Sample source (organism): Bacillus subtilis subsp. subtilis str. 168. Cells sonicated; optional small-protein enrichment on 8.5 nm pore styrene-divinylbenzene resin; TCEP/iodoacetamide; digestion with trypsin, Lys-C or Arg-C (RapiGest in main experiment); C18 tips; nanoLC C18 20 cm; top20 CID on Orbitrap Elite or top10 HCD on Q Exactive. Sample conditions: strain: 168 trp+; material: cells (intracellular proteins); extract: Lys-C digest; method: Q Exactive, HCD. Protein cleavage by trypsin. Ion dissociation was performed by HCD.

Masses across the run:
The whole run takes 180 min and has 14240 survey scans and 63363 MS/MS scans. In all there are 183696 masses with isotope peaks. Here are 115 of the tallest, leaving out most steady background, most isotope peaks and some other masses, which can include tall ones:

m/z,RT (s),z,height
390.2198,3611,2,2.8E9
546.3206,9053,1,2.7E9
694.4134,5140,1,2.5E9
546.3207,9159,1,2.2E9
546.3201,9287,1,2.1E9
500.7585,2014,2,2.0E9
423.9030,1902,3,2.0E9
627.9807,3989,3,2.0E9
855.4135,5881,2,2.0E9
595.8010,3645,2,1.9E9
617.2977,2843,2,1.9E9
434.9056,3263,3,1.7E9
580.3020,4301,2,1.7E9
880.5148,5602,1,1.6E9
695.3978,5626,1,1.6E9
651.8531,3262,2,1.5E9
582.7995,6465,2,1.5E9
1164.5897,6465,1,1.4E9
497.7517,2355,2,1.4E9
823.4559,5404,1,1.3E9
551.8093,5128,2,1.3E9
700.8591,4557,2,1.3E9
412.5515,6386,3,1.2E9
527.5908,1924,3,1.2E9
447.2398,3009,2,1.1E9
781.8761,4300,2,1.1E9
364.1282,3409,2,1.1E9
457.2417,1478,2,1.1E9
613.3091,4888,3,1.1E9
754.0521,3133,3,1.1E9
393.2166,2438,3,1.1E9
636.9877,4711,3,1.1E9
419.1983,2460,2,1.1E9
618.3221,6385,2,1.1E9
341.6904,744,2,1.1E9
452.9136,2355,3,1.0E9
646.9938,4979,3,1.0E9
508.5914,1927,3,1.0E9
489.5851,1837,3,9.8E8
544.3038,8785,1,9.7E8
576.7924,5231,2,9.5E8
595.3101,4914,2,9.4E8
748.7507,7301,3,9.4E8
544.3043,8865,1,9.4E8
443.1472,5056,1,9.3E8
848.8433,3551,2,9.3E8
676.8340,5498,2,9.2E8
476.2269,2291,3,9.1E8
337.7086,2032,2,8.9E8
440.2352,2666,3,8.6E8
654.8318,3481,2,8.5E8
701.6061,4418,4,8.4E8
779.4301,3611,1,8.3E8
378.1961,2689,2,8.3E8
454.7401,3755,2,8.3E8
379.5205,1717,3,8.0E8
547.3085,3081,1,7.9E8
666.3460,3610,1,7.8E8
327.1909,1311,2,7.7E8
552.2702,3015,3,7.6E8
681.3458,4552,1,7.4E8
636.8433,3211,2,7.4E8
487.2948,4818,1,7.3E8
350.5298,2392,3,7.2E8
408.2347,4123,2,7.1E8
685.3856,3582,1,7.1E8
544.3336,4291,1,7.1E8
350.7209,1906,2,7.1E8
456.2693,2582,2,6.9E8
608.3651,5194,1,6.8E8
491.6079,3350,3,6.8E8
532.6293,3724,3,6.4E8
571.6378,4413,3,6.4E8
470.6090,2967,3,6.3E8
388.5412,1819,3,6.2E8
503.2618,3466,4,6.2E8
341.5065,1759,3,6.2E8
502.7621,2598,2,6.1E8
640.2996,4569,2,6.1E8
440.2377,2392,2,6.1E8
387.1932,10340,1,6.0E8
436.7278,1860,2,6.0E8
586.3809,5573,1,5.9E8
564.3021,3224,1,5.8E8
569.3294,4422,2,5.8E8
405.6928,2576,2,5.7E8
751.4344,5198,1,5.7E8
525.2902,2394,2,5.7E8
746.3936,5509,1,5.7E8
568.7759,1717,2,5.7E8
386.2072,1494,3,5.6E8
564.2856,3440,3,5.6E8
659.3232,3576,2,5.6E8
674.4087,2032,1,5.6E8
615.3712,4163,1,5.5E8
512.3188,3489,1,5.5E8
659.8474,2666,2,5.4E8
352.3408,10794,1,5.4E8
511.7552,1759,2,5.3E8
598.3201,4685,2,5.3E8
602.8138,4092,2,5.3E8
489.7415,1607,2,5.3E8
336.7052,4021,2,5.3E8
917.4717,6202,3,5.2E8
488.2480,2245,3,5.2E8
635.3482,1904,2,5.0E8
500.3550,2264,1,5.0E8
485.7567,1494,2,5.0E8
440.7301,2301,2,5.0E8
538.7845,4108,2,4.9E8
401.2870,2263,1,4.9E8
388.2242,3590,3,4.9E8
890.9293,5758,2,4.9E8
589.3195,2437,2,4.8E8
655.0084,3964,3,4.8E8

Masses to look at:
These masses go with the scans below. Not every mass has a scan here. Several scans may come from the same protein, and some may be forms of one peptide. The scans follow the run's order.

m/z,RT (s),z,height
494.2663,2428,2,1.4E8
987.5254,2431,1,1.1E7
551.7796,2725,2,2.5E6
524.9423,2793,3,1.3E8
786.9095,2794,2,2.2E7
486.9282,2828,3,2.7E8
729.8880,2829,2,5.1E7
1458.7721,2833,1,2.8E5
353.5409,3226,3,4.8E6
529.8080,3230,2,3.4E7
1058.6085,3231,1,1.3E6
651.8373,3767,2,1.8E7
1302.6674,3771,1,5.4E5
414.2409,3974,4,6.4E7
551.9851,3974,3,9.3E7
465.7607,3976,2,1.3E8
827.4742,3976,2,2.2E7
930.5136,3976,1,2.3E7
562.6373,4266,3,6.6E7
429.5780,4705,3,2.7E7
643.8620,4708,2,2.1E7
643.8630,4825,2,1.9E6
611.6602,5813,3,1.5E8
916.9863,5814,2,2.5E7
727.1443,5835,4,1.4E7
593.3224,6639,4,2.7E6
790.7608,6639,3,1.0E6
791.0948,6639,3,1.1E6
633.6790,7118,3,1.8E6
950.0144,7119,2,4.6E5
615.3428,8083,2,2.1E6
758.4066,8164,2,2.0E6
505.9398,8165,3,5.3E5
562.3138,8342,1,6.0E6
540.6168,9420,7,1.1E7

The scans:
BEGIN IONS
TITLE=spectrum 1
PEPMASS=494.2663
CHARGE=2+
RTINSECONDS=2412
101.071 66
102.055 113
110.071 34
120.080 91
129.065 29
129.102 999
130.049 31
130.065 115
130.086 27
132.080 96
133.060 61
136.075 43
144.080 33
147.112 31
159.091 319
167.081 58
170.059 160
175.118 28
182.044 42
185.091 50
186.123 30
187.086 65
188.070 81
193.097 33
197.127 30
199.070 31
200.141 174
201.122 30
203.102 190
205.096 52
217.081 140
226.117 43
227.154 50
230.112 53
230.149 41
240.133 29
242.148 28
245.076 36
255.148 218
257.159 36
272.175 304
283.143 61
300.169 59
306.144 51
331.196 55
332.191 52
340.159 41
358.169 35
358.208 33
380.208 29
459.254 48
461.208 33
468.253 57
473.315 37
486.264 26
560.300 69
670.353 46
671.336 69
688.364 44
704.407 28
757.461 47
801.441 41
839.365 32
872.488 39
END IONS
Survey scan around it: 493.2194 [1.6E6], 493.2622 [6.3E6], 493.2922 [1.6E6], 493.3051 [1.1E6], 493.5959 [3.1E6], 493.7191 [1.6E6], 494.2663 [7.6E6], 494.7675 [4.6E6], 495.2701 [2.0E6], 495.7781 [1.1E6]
Proposed peptides:
  WLQTGAKPS	99%
Peak assignments: 101.071: Imm-Q, 159.091: Imm-W, 185.091: y2-18, 203.102: y2, 230.112: int(TGA), 257.159: int(GAK), 272.175: a2, 300.169: b2, 331.196: y3, 358.169: int(QTGA), 358.208: int(TGAK), 459.254: y5, 560.300: y6, 670.353: y7-18, 671.336: y7-17, 688.364: y7, 801.441: y8

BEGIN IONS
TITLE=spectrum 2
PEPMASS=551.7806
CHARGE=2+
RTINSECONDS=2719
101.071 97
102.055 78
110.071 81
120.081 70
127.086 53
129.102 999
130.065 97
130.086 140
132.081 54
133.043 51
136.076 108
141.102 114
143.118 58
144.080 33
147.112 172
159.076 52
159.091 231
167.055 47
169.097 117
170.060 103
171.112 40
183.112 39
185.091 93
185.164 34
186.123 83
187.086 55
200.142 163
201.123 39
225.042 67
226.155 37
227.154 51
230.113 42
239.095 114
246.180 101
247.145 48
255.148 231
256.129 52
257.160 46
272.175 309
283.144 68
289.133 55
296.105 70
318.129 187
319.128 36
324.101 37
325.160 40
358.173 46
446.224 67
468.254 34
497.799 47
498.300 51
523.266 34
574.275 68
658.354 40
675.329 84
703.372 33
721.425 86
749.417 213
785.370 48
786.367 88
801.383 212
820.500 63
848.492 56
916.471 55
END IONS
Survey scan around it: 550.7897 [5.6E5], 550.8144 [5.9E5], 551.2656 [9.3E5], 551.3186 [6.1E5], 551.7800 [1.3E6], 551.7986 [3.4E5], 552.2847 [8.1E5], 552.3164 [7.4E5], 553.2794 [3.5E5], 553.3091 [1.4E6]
Compared with scan 1, the neutral mass is about 115.03 Da heavier. Shifted by that mass: that scan's y2 to 318.129 (y3 here), y3 to 446.224 (y4 here), y6 to 675.329 (y7 here), y8 to 916.471 (y9 here).
Proposed peptides:
  WLQTGAKPSD	95%
Peak assignments: 101.071: Imm-Q, 159.091: Imm-W, 272.175: a2, 318.129: y3, 446.224: y4, 675.329: y7, 785.370: y8-18, 786.367: y8-17, 916.471: y9

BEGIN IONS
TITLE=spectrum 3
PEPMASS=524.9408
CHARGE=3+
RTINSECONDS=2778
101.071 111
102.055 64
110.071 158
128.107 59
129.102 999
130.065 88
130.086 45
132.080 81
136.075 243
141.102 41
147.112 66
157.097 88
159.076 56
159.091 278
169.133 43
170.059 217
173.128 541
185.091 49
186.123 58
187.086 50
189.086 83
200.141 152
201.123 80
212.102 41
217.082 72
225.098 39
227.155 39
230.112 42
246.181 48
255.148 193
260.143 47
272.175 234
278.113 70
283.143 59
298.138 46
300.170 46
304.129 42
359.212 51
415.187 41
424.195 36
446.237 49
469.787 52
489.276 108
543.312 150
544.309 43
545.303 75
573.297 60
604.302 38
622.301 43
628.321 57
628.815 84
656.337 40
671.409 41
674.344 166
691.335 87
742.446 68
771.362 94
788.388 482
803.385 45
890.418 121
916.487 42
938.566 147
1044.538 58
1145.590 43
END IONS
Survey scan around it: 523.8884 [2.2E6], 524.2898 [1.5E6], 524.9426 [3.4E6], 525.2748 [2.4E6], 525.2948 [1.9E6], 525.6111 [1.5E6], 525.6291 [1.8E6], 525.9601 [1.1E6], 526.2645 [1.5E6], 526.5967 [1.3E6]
Relative to scan 2, this peptide measures about 470.25 Da heavier. Shifted by that mass: scan 2's y3 to 788.388 (y7 here), y4 to 916.487 (y8 here), y7 to 1145.590 (y11 here).
Proposed peptides:
  WLQTGAKPSDTVRN	99%
Peak assignments: 101.071: Imm-Q, 159.091: Imm-W, 212.102: int(TGA-18), 230.112: int(TGA), 272.175: a2, 300.170: b2, 489.276: y4, 573.297: y11^2+, 604.302: y5, 628.321: y12-18^2+, 628.815: y12-17^2+, 656.337: int(PSDTVR), 691.335: y6, 771.362: y7-17, 788.388: y7, 916.487: y8, 1044.538: y10, 1145.590: y11

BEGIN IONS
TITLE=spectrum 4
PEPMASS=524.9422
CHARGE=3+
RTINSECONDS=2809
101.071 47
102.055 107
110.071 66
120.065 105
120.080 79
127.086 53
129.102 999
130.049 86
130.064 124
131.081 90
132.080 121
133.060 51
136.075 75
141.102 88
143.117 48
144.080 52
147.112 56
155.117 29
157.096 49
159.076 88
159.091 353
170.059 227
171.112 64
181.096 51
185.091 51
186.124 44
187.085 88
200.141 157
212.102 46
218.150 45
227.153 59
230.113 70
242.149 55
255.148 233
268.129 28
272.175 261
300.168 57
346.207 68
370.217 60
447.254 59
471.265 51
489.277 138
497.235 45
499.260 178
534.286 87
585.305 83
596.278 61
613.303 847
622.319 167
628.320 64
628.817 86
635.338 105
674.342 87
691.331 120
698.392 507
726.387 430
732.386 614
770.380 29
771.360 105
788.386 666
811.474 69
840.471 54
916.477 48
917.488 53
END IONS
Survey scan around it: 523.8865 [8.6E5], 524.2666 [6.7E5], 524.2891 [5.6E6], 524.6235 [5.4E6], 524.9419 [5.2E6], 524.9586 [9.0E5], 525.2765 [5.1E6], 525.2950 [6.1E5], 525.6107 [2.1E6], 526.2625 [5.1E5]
The same precursor as scan 3. Recurring here: scan 3's b2, y4, y6, y7 and y8.
Proposed peptides:
  WLQTGAKPSDTVRN	90%
Peak assignments: 101.071: Imm-Q, 133.060: y1, 159.091: Imm-W, 212.102: int(TGA-18), 230.113: int(TGA), 272.175: a2, 300.168: b2, 370.217: y3-18, 471.265: y4-18, 489.277: y4, 628.320: y12-18^2+, 628.817: y12-17^2+, 691.331: y6, 770.380: y7-18, 771.360: y7-17, 788.386: y7, 916.477: y8

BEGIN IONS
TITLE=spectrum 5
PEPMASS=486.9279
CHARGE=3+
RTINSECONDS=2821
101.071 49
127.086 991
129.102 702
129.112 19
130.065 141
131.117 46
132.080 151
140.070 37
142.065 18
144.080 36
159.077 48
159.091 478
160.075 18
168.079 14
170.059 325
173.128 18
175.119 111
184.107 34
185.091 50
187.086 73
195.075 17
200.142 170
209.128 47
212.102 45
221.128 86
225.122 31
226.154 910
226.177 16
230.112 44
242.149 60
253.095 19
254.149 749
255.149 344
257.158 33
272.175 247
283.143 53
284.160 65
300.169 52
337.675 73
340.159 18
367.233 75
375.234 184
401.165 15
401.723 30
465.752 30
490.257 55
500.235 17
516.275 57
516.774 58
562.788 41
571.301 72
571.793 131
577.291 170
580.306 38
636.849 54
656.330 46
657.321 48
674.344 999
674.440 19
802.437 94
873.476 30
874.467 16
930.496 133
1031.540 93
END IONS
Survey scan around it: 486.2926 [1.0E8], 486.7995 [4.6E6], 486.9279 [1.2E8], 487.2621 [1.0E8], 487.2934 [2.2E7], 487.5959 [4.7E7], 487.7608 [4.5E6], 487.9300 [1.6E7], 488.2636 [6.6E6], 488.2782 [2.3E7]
Against scan 3, the neutral mass is about 114.04 Da lighter. Recurring here: scan 3's b2. Moved by the same mass: scan 3's y4 to 375.234 (y3 here), y5 to 490.257 (y4 here), y6 to 577.291 (y5 here), y7 to 674.344 (y6 here), y8 to 802.437 (y7 here).
Proposed peptides:
  WLQTGAKPSDTVR	99%
Peak assignments: 101.071: Imm-Q, 129.112: Imm-R, 159.091: Imm-W, 175.119: y1, 212.102: int(TGA-18), 230.112: int(TGA), 257.158: y2-17, 272.175: a2, 300.169: b2, 337.675: y6^2+, 375.234: y3, 401.165: int(PSDT), 401.723: y7^2+, 465.752: y9^2+, 490.257: y4, 500.235: int(PSDTV), 516.275: y10^2+, 516.774: y10^2+ M+1, 571.301: y11-18^2+, 571.793: y11-17^2+, 577.291: y5, 580.306: y11^2+, 636.849: y12^2+, 656.330: y6-18, 657.321: y6-17, 674.344: y6, 802.437: y7, 873.476: y8, 930.496: y9, 1031.540: y10

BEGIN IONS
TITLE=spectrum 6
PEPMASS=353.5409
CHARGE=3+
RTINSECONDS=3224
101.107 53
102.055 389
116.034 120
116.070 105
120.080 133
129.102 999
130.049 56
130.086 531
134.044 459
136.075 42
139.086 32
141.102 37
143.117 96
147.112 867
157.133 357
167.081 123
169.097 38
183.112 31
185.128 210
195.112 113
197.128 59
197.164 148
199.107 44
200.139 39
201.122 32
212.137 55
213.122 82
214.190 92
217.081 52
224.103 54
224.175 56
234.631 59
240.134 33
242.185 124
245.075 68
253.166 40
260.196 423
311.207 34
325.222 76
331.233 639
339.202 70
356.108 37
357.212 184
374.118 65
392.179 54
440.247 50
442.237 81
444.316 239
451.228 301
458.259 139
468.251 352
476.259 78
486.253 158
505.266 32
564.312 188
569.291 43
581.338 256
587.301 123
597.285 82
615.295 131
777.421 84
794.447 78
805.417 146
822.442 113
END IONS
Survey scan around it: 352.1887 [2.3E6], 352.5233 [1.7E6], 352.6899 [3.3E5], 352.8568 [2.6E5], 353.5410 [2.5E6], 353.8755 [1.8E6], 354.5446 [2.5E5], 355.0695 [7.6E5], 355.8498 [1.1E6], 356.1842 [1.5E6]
Proposed peptides:
  KIDEELALK	99%
Peak assignments: 101.107: a1, 102.055: Imm-E, 129.102: y1-18, 130.086: y1-17, 147.112: y1, 214.190: a2, 224.175: b2-18, 242.185: b2, 260.196: y2, 331.233: y3, 339.202: b3-18, 356.108: int(DEE-18), 357.212: b3, 374.118: int(DEE), 444.316: y4, 458.259: a4, 486.253: b4, 587.301: a5, 597.285: b5-18, 615.295: b5

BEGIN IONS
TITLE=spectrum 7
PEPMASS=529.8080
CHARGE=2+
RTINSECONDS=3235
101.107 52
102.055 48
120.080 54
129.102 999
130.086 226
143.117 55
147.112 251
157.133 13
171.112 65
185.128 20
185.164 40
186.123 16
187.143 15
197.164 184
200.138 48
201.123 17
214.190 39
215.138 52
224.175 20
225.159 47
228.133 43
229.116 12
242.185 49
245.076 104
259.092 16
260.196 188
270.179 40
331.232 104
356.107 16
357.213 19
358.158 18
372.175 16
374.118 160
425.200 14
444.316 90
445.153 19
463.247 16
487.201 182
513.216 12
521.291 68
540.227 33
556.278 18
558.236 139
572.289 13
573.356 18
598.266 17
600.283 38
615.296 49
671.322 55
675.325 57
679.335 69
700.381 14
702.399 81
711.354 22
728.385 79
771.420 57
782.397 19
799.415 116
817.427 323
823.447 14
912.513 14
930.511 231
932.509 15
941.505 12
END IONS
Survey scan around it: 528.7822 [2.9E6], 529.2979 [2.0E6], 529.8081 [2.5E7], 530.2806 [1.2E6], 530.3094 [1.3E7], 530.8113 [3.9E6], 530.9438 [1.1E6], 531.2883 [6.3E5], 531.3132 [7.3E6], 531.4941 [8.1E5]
Same neutral mass as scan 6, in a different charge state and at about the same time. Shared peaks include scan 6's b2, b3, b5, y1, y2, y3 and y4.
Proposed peptides:
  KIDEELALK	99%
Peak assignments: 101.107: a1, 102.055: Imm-E, 129.102: y1-18, 130.086: y1-17, 147.112: y1, 157.133: int(LA-28), 185.128: int(LA), 201.123: int(ID-28), 214.190: a2, 224.175: b2-18, 225.159: b2-17, 229.116: int(ID), 242.185: b2, 245.076: int(DE), 259.092: int(EE), 260.196: y2, 331.232: y3, 356.107: int(DEE-18), 357.213: b3, 358.158: int(IDE), 372.175: int(EEL), 374.118: int(DEE), 444.316: y4, 487.201: int(IDEE), 521.291: p-17^2+, 573.356: y5, 598.266: b5-17, 615.296: b5, 700.381: a6, 702.399: y6, 711.354: b6-17, 728.385: b6, 771.420: a7, 782.397: b7-17, 799.415: b7, 817.427: y7, 930.511: y8

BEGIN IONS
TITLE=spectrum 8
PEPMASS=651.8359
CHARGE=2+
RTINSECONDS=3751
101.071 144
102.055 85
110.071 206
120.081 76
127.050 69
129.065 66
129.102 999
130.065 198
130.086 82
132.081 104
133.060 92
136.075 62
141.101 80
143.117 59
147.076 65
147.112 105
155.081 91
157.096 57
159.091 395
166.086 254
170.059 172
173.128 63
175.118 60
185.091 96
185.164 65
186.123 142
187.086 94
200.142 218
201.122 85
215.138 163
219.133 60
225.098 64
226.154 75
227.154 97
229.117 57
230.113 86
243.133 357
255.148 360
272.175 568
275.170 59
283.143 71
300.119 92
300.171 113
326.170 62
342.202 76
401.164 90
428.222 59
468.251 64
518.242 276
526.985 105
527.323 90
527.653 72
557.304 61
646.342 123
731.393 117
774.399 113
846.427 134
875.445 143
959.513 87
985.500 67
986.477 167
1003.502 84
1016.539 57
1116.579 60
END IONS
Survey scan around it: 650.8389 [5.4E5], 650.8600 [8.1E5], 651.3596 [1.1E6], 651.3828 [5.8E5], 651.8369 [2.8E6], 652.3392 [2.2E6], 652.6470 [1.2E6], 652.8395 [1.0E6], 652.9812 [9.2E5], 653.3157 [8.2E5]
Against scan 5, this peptide measures about 156.10 Da lighter. Shared peaks include scan 5's b2. Shifted by that mass: that scan's y3 to 219.133 (y2 here), y6 to 518.242 (y5 here), y7 to 646.342 (y6 here), y9 to 774.399 (y8 here), y10 to 875.445 (y9 here).
Proposed peptides:
  WLQTGAKPSDTV	99%
Peak assignments: 101.071: Imm-Q, 159.091: Imm-W, 201.122: y2-18, 219.133: y2, 230.113: int(TGA), 272.175: a2, 300.119: int(PSD), 300.171: b2, 401.164: int(PSDT), 428.222: b3, 518.242: y5, 646.342: y6, 774.399: y8, 875.445: y9, 985.500: y10-18, 986.477: y10-17, 1003.502: y10, 1116.579: y11

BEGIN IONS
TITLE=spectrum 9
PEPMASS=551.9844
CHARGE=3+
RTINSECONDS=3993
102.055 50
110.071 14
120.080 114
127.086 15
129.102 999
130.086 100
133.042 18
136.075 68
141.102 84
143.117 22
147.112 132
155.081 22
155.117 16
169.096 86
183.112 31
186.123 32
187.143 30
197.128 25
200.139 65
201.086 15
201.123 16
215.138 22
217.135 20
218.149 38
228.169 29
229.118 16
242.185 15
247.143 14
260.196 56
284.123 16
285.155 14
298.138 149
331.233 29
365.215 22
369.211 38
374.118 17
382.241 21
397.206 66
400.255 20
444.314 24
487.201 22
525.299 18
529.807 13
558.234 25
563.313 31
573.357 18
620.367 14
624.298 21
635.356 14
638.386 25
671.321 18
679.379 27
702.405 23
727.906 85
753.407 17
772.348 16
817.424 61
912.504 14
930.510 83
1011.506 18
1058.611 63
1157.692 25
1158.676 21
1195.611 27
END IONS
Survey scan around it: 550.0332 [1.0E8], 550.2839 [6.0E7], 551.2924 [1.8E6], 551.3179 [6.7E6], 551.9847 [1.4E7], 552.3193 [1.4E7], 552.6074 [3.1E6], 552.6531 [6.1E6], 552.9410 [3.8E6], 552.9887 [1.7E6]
Relative to scan 7, this peptide measures about 595.33 Da heavier. Recurring here: that scan's y1, y2, y3, y4, y5, y6, y7 and y8.
Proposed peptides:
  AKPAEVKIDEELALK	99%
Peak assignments: 102.055: Imm-E, 129.102: y1-18, 130.086: y1-17, 147.112: y1, 183.112: b2-17, 200.139: b2, 242.185: y2-18, 260.196: y2, 298.138: int(PAE), 331.233: y3, 374.118: int(DEE), 397.206: int(PAEV), 444.314: y4, 487.201: int(IDEE), 525.299: int(PAEVK), 529.807: y9^2+, 573.357: y5, 638.386: int(PAEVKI), 679.379: y12^2+, 702.405: y6, 727.906: y13^2+, 817.424: y7, 912.504: y8-18, 930.510: y8, 1058.611: y9

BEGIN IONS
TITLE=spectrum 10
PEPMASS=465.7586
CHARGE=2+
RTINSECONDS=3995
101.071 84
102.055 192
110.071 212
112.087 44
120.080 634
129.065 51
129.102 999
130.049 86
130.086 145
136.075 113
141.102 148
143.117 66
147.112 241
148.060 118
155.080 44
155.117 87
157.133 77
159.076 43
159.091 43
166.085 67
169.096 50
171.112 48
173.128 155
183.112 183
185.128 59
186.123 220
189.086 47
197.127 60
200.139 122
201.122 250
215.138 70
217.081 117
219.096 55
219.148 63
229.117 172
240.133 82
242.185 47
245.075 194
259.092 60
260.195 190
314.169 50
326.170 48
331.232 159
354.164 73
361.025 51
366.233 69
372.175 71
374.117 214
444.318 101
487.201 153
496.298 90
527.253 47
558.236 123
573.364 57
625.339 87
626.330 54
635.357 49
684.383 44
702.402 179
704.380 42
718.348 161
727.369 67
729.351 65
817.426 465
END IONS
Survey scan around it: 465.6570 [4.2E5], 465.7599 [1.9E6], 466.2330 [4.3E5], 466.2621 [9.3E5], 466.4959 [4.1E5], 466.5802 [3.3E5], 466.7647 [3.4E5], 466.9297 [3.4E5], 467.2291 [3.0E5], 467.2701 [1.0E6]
Against scan 6, this peptide measures about 128.10 Da lighter. Recurring here: scan 6's y1, y2, y3 and y4. Shifted by that mass: scan 6's b3 to 229.117 (b2 here), b5 to 487.201 (b4 here).
Proposed peptides:
  IDEELALK	99%
Peak assignments: 102.055: Imm-E, 129.102: y1-18, 130.086: y1-17, 147.112: y1, 201.122: a2, 229.117: b2, 242.185: y2-18, 260.195: y2, 314.169: int(ELA), 331.232: y3, 354.164: int(EEL-18), 372.175: int(EEL), 374.117: int(DEE), 444.318: y4, 487.201: b4, 684.383: y6-18, 702.402: y6, 817.426: y7

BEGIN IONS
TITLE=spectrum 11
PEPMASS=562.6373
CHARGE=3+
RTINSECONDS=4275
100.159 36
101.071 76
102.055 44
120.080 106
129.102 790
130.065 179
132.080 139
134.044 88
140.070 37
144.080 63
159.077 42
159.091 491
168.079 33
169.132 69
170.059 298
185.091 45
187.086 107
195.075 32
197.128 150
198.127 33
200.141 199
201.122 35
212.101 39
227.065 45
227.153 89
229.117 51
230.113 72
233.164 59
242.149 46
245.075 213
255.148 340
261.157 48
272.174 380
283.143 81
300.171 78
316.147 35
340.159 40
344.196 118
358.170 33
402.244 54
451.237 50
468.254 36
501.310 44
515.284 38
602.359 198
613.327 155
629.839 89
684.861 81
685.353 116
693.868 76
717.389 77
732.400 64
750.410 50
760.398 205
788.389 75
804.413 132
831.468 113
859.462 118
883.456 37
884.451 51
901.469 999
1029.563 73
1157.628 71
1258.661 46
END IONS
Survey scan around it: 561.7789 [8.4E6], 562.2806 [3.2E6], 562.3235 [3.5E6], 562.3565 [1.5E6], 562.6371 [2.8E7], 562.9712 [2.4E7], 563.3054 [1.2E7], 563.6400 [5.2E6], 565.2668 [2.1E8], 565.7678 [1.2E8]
Against scan 4, this peptide measures about 113.09 Da heavier. Shared peaks include that scan's b2. Moved by the same mass: that scan's y4 to 602.359 (y5 here), y6 to 804.413 (y7 here), y7 to 901.469 (y8 here), y8 to 1029.563 (y9 here).
Proposed peptides:
  WLQTGAKPSDTVRNL	99%
Peak assignments: 101.071: Imm-Q, 159.077: int(TG), 159.091: Imm-W, 185.091: int(PS), 201.122: int(TV), 212.101: int(QT-18), 229.117: y2-17, 230.113: int(QT), 242.149: int(LQ), 272.174: a2, 300.171: b2, 316.147: int(DTV), 358.170: int(QTGA), 402.244: y3, 451.237: y8^2+, 501.310: y4, 515.284: y9^2+, 602.359: y5, 629.839: y12^2+, 684.861: y13-18^2+, 685.353: y13-17^2+, 693.868: y13^2+, 717.389: y6, 750.410: y14^2+, 804.413: y7, 883.456: y8-18, 884.451: y8-17, 901.469: y8, 1029.563: y9, 1157.628: y11, 1258.661: y12

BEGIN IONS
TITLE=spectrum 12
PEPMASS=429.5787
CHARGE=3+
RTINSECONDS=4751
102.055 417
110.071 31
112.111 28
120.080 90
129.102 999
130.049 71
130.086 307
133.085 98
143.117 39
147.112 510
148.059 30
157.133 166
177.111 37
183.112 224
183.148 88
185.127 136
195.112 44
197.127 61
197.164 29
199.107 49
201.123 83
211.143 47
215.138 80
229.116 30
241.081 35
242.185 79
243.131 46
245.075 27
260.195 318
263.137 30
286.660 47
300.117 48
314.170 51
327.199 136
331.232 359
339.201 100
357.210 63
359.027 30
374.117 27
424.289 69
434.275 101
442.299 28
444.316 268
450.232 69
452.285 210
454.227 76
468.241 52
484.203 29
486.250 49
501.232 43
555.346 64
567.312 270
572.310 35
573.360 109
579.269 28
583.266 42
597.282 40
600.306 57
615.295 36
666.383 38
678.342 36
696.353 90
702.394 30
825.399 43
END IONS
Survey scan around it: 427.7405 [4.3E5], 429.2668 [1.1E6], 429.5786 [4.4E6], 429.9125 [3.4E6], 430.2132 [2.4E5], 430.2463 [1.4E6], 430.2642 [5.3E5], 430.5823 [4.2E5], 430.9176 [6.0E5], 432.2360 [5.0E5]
Relative to scan 7, the neutral mass is about 228.11 Da heavier. Recurring here: that scan's y1, y2, y3, y4, y5 and y6.
Proposed peptides:
  EVKIDEELALK	99%
Peak assignments: 102.055: a1, 129.102: y1-18, 130.086: y1-17, 147.112: y1, 157.133: int(LA-28), 185.127: int(LA), 201.123: a2, 215.138: int(EL-28), 229.116: b2, 242.185: y2-18, 243.131: int(EL), 245.075: int(DE), 260.195: y2, 314.170: int(ELA), 331.232: y3, 339.201: b3-18, 357.210: b3, 374.117: int(DEE), 444.316: y4, 452.285: b4-18, 486.250: int(KIDE), 555.346: y5-18, 567.312: b5-18, 573.360: y5, 696.353: b6-18, 702.394: y6, 825.399: b7-18

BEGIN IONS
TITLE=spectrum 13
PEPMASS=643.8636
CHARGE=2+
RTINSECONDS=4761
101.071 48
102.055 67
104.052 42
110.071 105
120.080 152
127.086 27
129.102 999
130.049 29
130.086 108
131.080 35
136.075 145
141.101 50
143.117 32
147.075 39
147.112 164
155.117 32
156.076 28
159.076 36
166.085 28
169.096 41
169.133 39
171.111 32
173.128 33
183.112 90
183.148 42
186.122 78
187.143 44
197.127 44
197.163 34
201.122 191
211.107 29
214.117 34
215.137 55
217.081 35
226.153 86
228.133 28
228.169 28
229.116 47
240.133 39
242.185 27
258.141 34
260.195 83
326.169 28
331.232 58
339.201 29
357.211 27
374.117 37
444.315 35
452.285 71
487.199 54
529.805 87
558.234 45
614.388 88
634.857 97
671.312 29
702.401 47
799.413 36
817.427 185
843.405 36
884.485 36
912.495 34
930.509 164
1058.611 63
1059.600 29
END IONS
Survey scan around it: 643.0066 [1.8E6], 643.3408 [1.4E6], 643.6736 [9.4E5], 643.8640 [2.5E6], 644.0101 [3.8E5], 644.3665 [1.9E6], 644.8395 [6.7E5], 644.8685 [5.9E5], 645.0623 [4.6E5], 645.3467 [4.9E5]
Same neutral mass as scan 12, in a different charge state and at about the same time. The peaks in common include scan 12's b2, b3, y1, y2, y3, y4 and y6.
Proposed peptides:
  EVKIDEELALK	99%
Peak assignments: 102.055: a1, 129.102: y1-18, 130.086: y1-17, 147.112: y1, 201.122: a2, 211.107: b2-18, 229.116: b2, 242.185: y2-18, 260.195: y2, 331.232: y3, 339.201: b3-18, 357.211: b3, 374.117: int(DEE), 444.315: y4, 452.285: b4-18, 487.199: int(IDEE), 529.805: y9^2+, 634.857: p-18^2+, 702.401: y6, 799.413: y7-18, 817.427: y7, 843.405: b7, 912.495: y8-18, 930.509: y8, 1058.611: y9

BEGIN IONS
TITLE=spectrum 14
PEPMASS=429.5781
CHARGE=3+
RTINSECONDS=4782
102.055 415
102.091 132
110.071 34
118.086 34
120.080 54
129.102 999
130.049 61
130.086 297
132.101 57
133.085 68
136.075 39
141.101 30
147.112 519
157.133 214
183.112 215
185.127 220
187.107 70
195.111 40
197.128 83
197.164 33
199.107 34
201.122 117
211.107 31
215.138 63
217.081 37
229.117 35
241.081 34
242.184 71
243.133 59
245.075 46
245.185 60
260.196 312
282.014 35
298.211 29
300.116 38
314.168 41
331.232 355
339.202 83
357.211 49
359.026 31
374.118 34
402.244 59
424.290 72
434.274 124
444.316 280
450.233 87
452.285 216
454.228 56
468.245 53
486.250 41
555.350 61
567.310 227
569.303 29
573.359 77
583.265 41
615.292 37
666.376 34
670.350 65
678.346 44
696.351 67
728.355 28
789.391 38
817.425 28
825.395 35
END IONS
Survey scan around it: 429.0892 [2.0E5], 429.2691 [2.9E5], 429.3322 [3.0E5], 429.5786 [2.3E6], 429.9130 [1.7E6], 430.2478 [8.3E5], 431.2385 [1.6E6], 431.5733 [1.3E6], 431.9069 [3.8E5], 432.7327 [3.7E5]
The same neutral mass as scan 13, at another charge and at about the same time. Recurring here: scan 13's b2, b3, y1, y2, y3, y4 and y7.
Proposed peptides:
  EVKIDEELALK	99%
Peak assignments: 102.055: a1, 129.102: y1-18, 130.086: y1-17, 147.112: y1, 157.133: int(LA-28), 185.127: int(LA), 201.122: a2, 211.107: b2-18, 215.138: int(EL-28), 217.081: int(DE-28), 229.117: b2, 242.184: y2-18, 243.133: int(EL), 245.075: int(DE), 260.196: y2, 298.211: int(LAL), 314.168: int(ELA), 331.232: y3, 339.202: b3-18, 357.211: b3, 374.118: int(DEE), 444.316: y4, 452.285: b4-18, 486.250: int(KIDE), 555.350: y5-18, 567.310: b5-18, 573.359: y5, 696.351: b6-18, 817.425: y7, 825.395: b7-18

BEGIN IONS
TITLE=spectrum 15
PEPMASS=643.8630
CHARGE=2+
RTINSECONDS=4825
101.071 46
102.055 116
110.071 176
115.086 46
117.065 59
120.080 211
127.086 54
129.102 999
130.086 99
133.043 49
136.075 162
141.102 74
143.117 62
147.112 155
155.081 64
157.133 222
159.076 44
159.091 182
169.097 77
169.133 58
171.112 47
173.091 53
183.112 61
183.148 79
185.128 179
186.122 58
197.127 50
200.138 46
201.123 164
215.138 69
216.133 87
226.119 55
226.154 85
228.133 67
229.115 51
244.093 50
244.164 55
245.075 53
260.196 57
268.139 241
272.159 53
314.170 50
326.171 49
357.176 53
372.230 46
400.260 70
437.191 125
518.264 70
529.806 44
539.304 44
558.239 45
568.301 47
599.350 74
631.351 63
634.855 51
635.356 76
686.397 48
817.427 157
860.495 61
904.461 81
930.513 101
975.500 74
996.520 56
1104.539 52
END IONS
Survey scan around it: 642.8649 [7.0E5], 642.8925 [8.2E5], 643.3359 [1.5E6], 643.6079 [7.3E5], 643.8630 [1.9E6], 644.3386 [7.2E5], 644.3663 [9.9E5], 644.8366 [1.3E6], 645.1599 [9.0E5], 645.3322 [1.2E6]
Same neutral mass as scan 14, at another charge. Recurring here: scan 14's b2, y1, y2 and y7.
Proposed peptides:
  EVKIDEELALK	85%
Peak assignments: 102.055: a1, 129.102: y1-18, 130.086: y1-17, 147.112: y1, 201.123: a2, 229.115: b2, 260.196: y2, 529.806: y9^2+, 568.301: b5-17, 634.855: p-18^2+, 635.356: p-18^2+ M+1, 817.427: y7, 930.513: y8

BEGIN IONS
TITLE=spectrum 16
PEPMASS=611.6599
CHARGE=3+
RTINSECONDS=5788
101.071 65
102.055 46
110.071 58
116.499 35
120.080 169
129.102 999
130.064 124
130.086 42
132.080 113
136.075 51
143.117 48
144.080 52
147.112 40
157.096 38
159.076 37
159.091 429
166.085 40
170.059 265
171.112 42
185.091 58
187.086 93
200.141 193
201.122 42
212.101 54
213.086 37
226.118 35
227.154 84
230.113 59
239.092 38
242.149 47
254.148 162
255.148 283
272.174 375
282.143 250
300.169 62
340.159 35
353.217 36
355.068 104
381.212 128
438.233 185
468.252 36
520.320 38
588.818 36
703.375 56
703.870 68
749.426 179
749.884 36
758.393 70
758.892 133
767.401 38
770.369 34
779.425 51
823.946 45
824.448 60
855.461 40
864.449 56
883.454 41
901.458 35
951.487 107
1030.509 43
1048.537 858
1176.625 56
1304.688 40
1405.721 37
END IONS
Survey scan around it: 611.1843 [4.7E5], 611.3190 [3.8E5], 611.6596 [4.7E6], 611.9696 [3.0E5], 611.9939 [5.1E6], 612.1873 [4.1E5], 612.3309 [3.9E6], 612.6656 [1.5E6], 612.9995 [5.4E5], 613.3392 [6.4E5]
Against scan 11, this peptide measures about 147.07 Da heavier. Recurring here: that scan's b2. Shifted by that mass: that scan's y5 to 749.426 (y6 here), y6 to 864.449 (y7 here), y7 to 951.487 (y8 here), y8 to 1048.537 (y9 here), y9 to 1176.625 (y10 here).
Proposed peptides:
  WLQTGAKPSDTVRNLF	99%
Peak assignments: 101.071: Imm-Q, 120.080: Imm-F, 159.091: Imm-W, 166.085: y1, 212.101: int(TGA-18), 230.113: int(TGA), 272.174: a2, 300.169: b2, 588.818: y10^2+, 703.375: y13^2+, 749.426: y6, 758.393: y14-18^2+, 758.892: y14-17^2+, 767.401: y14^2+, 823.946: y15^2+, 824.448: y15^2+ M+1, 864.449: y7, 951.487: y8, 1048.537: y9, 1176.625: y10, 1304.688: y12, 1405.721: y13

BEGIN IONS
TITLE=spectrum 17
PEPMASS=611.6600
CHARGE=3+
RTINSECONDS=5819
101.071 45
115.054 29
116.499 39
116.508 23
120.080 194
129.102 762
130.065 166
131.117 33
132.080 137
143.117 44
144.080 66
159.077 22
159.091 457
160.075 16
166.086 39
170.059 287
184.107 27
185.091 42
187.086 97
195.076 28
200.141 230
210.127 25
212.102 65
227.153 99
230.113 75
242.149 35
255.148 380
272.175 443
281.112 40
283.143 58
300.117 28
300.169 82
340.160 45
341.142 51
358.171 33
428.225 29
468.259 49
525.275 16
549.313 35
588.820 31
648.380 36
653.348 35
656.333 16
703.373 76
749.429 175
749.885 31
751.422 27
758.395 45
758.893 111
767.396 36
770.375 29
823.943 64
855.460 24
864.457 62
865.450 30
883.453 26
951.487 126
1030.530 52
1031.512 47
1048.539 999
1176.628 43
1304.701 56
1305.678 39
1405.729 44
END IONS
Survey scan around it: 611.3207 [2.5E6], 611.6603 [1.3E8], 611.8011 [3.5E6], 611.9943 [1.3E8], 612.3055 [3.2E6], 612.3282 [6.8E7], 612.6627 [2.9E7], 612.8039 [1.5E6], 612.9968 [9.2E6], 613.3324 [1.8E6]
Same precursor as scan 16. Recurring here: that scan's y9, y10, y10^2+, y12, y13, y13^2+, y14^2+ and y15^2+.
Proposed peptides:
  WLQTGAKPSDTVRNLF	99%
Peak assignments: 101.071: Imm-Q, 120.080: Imm-F, 159.077: int(TG), 159.091: Imm-W, 166.086: y1, 185.091: int(PS), 212.102: int(QT-18), 230.113: int(QT), 242.149: int(LQ), 272.175: a2, 300.117: int(PSD), 300.169: b2, 358.171: int(QTGA), 428.225: b3, 549.313: y4, 588.820: y10^2+, 648.380: y5, 656.333: int(PSDTVR), 703.373: y13^2+, 749.429: y6, 758.395: y14-18^2+, 758.893: y14-17^2+, 767.396: y14^2+, 823.943: y15^2+, 864.457: y7, 865.450: b8-17, 951.487: y8, 1030.530: y9-18, 1031.512: y9-17, 1048.539: y9, 1176.628: y10, 1304.701: y12, 1405.729: y13

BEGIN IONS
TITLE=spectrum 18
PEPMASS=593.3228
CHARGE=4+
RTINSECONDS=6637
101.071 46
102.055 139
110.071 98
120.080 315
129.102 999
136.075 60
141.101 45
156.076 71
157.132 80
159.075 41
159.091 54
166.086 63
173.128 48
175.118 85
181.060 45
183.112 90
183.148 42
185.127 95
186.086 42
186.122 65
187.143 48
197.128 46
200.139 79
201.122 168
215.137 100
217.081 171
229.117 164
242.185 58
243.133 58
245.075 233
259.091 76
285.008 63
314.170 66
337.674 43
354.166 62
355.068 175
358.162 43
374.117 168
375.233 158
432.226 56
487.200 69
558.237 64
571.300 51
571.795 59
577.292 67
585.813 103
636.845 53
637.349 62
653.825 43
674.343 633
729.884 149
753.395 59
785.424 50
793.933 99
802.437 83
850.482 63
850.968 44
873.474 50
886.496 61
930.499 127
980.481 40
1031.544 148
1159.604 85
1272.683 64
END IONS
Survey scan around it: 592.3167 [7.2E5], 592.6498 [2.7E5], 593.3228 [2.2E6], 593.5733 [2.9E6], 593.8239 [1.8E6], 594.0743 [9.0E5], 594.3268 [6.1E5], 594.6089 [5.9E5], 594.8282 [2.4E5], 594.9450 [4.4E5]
Compared with scan 5, the neutral mass is about 911.50 Da heavier. Shared peaks include that scan's y5, y6, y6^2+, y7, y8, y9, y10 and y12^2+.
Proposed peptides:
  IDEELALKWLQTGAKPSDTVR	99%
Peak assignments: 101.071: Imm-Q, 102.055: Imm-E, 159.091: Imm-W, 175.118: y1, 201.122: a2, 229.117: b2, 314.170: int(ELA), 337.674: y6^2+, 358.162: b3, 374.117: int(DEE), 375.233: y3, 487.200: b4, 571.300: y11-18^2+, 571.795: y11-17^2+, 577.292: y5, 636.845: y12^2+, 637.349: y12^2+ M+1, 674.343: y6, 729.884: y13^2+, 793.933: y14^2+, 802.437: y7, 850.482: y15^2+, 873.474: y8, 930.499: y9, 1031.544: y10, 1159.604: y11, 1272.683: y12

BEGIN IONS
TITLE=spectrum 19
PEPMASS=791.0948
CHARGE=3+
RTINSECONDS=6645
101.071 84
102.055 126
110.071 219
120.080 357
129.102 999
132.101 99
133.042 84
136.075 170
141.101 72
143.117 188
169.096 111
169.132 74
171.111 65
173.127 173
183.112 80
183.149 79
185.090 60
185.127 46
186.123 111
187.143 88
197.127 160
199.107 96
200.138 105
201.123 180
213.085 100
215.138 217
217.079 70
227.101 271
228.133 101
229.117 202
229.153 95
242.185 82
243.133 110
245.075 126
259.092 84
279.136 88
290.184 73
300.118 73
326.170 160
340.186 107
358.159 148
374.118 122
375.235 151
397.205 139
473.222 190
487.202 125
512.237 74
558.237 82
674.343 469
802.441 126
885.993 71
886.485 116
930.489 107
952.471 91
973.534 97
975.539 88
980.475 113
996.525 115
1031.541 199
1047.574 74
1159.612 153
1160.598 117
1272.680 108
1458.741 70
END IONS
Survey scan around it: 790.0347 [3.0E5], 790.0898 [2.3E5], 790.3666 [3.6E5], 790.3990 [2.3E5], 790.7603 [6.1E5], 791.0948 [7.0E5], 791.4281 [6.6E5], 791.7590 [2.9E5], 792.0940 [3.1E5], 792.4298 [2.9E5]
Proposed peptides:
  IDEELALKWLQTGAKPSDTVR at M+1	99%
Peak assignments: 101.071: Imm-Q, 102.055: Imm-E, 201.123: a2, 229.117: b2, 300.118: int(PSD), 358.159: b3, 374.118: int(DEE), 375.235: y3, 487.202: b4, 674.343: y6, 802.441: y7, 885.993: y16^2+, 930.489: y9, 1031.541: y10, 1159.612: y11, 1272.680: y12

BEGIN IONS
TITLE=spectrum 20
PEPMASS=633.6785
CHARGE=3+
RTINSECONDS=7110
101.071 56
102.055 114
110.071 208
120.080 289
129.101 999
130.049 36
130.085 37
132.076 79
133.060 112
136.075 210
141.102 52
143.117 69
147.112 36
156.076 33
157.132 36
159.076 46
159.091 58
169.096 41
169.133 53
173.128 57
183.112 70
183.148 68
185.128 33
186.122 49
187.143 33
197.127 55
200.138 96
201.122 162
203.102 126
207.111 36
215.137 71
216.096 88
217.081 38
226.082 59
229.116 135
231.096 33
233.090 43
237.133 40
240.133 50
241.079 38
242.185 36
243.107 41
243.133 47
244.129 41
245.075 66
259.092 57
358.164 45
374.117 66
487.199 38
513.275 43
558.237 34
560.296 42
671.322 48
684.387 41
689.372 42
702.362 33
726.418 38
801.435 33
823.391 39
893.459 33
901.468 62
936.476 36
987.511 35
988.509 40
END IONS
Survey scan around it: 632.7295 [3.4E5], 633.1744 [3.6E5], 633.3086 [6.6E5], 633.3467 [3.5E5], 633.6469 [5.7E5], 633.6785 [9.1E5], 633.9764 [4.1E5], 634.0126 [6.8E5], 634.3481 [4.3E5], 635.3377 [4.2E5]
Compared with scan 18, this peptide measures about 471.25 Da lighter. The peaks in common include scan 18's b2, b3 and b4. Moved by the same mass: that scan's y6 to 203.102 (y2 here), y10 to 560.296 (y6 here), y12 to 801.435 (y8 here).
Proposed peptides:
  IDEELALKWLQTGAKPS	95%
Peak assignments: 101.071: Imm-Q, 102.055: Imm-E, 159.091: Imm-W, 201.122: a2, 203.102: y2, 229.116: b2, 358.164: b3, 487.199: b4, 560.296: y6, 671.322: b6, 801.435: y8, 893.459: y16^2+, 987.511: y9, 988.509: y9 M+1

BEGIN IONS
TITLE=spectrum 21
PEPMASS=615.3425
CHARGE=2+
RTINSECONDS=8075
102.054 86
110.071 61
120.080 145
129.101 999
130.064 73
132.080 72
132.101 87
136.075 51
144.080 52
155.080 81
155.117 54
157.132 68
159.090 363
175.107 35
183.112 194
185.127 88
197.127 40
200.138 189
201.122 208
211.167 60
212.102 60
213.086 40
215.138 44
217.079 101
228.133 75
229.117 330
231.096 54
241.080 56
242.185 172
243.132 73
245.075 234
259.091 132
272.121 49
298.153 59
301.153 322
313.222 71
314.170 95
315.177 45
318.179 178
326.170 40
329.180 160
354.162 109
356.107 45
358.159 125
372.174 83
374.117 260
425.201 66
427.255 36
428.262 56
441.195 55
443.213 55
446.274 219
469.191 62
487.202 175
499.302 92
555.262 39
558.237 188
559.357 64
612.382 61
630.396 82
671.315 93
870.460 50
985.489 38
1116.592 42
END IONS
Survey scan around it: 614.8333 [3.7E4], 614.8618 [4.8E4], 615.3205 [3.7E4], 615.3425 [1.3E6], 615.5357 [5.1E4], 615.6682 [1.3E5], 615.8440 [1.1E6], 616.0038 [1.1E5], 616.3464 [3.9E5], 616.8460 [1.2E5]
Compared with scan 10, the neutral mass is about 299.17 Da heavier. Shared peaks include scan 10's b2 and b4. Moved by the same mass: scan 10's y1 to 446.274 (y3 here), y2 to 559.357 (y4 here), y3 to 630.396 (y5 here), y7 to 1116.592 (y9 here).
Proposed peptides:
  IDEELALKWL	99%
Peak assignments: 102.054: Imm-E, 132.101: y1, 159.090: Imm-W, 201.122: a2, 229.117: b2, 313.222: int(ALK), 314.170: int(ELA), 318.179: y2, 354.162: int(EEL-18), 356.107: int(DEE-18), 358.159: b3, 372.174: int(EEL), 374.117: int(DEE), 427.255: int(ELAL), 428.262: y3-18, 443.213: int(EELA), 446.274: y3, 469.191: b4-18, 487.202: b4, 499.302: int(ALKW), 559.357: y4, 630.396: y5, 671.315: b6, 1116.592: y9

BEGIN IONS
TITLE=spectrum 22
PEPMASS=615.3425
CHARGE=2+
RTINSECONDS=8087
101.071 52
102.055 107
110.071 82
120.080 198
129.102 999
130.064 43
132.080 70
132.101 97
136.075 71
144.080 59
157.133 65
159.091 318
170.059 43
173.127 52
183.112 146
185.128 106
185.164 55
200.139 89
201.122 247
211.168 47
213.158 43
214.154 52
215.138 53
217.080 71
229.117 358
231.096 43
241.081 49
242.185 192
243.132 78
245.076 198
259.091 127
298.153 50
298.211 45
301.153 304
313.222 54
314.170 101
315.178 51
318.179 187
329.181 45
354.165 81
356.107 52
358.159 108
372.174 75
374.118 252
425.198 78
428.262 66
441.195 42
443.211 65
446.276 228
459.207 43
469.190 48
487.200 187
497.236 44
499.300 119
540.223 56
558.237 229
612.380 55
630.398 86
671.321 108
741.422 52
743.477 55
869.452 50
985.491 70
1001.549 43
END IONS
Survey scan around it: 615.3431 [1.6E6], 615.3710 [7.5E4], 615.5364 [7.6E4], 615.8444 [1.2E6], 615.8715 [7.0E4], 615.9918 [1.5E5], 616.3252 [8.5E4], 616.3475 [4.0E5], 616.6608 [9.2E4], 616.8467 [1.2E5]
The same precursor as scan 21 and at about the same time. Recurring here: that scan's b2, b3, b4, b6, y1, y2, y3 and y5.
Proposed peptides:
  IDEELALKWL	99%
Peak assignments: 102.055: Imm-E, 132.101: y1, 159.091: Imm-W, 201.122: a2, 229.117: b2, 298.211: int(LAL), 313.222: int(ALK), 314.170: int(ELA), 318.179: y2, 354.165: int(EEL-18), 356.107: int(DEE-18), 358.159: b3, 372.174: int(EEL), 374.118: int(DEE), 428.262: y3-18, 443.211: int(EELA), 446.276: y3, 459.207: a4, 469.190: b4-18, 487.200: b4, 499.300: int(ALKW), 630.398: y5, 671.321: b6, 743.477: y6

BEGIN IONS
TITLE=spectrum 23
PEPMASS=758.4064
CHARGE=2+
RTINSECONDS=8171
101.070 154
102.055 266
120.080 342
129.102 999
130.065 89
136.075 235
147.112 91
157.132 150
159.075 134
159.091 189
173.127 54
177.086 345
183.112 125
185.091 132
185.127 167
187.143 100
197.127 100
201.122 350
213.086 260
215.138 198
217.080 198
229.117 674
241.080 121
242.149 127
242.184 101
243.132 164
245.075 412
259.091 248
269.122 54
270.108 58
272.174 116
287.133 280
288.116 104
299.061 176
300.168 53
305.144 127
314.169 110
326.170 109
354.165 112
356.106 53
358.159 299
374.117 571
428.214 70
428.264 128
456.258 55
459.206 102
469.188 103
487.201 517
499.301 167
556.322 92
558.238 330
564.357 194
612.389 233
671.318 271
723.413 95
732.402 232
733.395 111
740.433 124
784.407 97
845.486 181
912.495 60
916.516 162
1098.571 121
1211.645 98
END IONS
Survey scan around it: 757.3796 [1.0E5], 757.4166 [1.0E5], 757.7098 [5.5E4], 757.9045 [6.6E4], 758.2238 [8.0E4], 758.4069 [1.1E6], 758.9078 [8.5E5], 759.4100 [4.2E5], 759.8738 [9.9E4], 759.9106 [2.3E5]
Relative to scan 21, this peptide measures about 286.13 Da heavier. Shared peaks include scan 21's b2, b3, b4 and b6. Moved by the same mass: scan 21's y3 to 732.402 (y6 here), y4 to 845.486 (y7 here), y5 to 916.516 (y8 here).
Proposed peptides:
  IDEELALKWLQTG	99%
Peak assignments: 101.070: Imm-Q, 102.055: Imm-E, 159.075: y2-18, 159.091: Imm-W, 177.086: y2, 201.122: a2, 229.117: b2, 287.133: y3-18, 288.116: y3-17, 305.144: y3, 314.169: int(ELA), 356.106: int(DEE-18), 358.159: b3, 374.117: int(DEE), 428.264: int(LKW), 459.206: a4, 469.188: b4-18, 487.201: b4, 499.301: int(ALKW), 556.322: int(KWLQ), 671.318: b6, 732.402: y6, 784.407: b7, 845.486: y7, 912.495: b8, 916.516: y8, 1098.571: b9, 1211.645: b10

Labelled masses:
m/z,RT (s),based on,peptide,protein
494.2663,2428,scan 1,WLQTGAKPS,rpsP
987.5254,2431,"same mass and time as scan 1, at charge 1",WLQTGAKPS,rpsP
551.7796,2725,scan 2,WLQTGAKPSD,rpsP
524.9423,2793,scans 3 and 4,WLQTGAKPSDTVRN,rpsP
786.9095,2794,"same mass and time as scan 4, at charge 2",WLQTGAKPSDTVRN,rpsP
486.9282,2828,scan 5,WLQTGAKPSDTVR,rpsP
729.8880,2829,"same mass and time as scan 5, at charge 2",WLQTGAKPSDTVR,rpsP
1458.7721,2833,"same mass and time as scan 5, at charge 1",WLQTGAKPSDTVR,rpsP
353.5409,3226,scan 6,KIDEELALK,rpsP
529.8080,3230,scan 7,KIDEELALK,rpsP
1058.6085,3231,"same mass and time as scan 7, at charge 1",KIDEELALK,rpsP
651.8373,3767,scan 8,WLQTGAKPSDTV,rpsP
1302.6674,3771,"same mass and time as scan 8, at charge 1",WLQTGAKPSDTV,rpsP
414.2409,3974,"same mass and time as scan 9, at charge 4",AKPAEVKIDEELALK,rpsP
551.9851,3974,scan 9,AKPAEVKIDEELALK,rpsP
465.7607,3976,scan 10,IDEELALK,rpsP
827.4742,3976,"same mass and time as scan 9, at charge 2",AKPAEVKIDEELALK,rpsP
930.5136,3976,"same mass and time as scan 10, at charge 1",IDEELALK,rpsP
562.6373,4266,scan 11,WLQTGAKPSDTVRNL,rpsP
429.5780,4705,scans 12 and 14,EVKIDEELALK,rpsP
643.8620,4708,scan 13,EVKIDEELALK,rpsP
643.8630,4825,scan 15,EVKIDEELALK,rpsP
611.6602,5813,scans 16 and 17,WLQTGAKPSDTVRNLF,rpsP
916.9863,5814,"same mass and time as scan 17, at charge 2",WLQTGAKPSDTVRNLF,rpsP
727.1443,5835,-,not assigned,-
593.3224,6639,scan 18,IDEELALKWLQTGAKPSDTVR,rpsP
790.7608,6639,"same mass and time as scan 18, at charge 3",IDEELALKWLQTGAKPSDTVR,rpsP
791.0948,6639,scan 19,IDEELALKWLQTGAKPSDTVR at M+1,rpsP
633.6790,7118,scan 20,IDEELALKWLQTGAKPS,rpsP
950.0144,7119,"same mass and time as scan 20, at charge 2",IDEELALKWLQTGAKPS,rpsP
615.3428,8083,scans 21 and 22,IDEELALKWL,rpsP
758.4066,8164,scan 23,IDEELALKWLQTG,rpsP
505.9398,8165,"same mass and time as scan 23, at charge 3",IDEELALKWLQTG,rpsP
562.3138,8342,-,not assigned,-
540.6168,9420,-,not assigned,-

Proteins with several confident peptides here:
- Scans 1, 2, 3, 4, 5, 6, 7, 8, 9, 10, 11, 12, 13, 14, 15, 16, 17, 18, 19, 20, 21, 22 and 23: 15 peptides of Small ribosomal subunit protein bS16 (rpsP, P21474). These scans cover residues 44-74 of its 90 residues.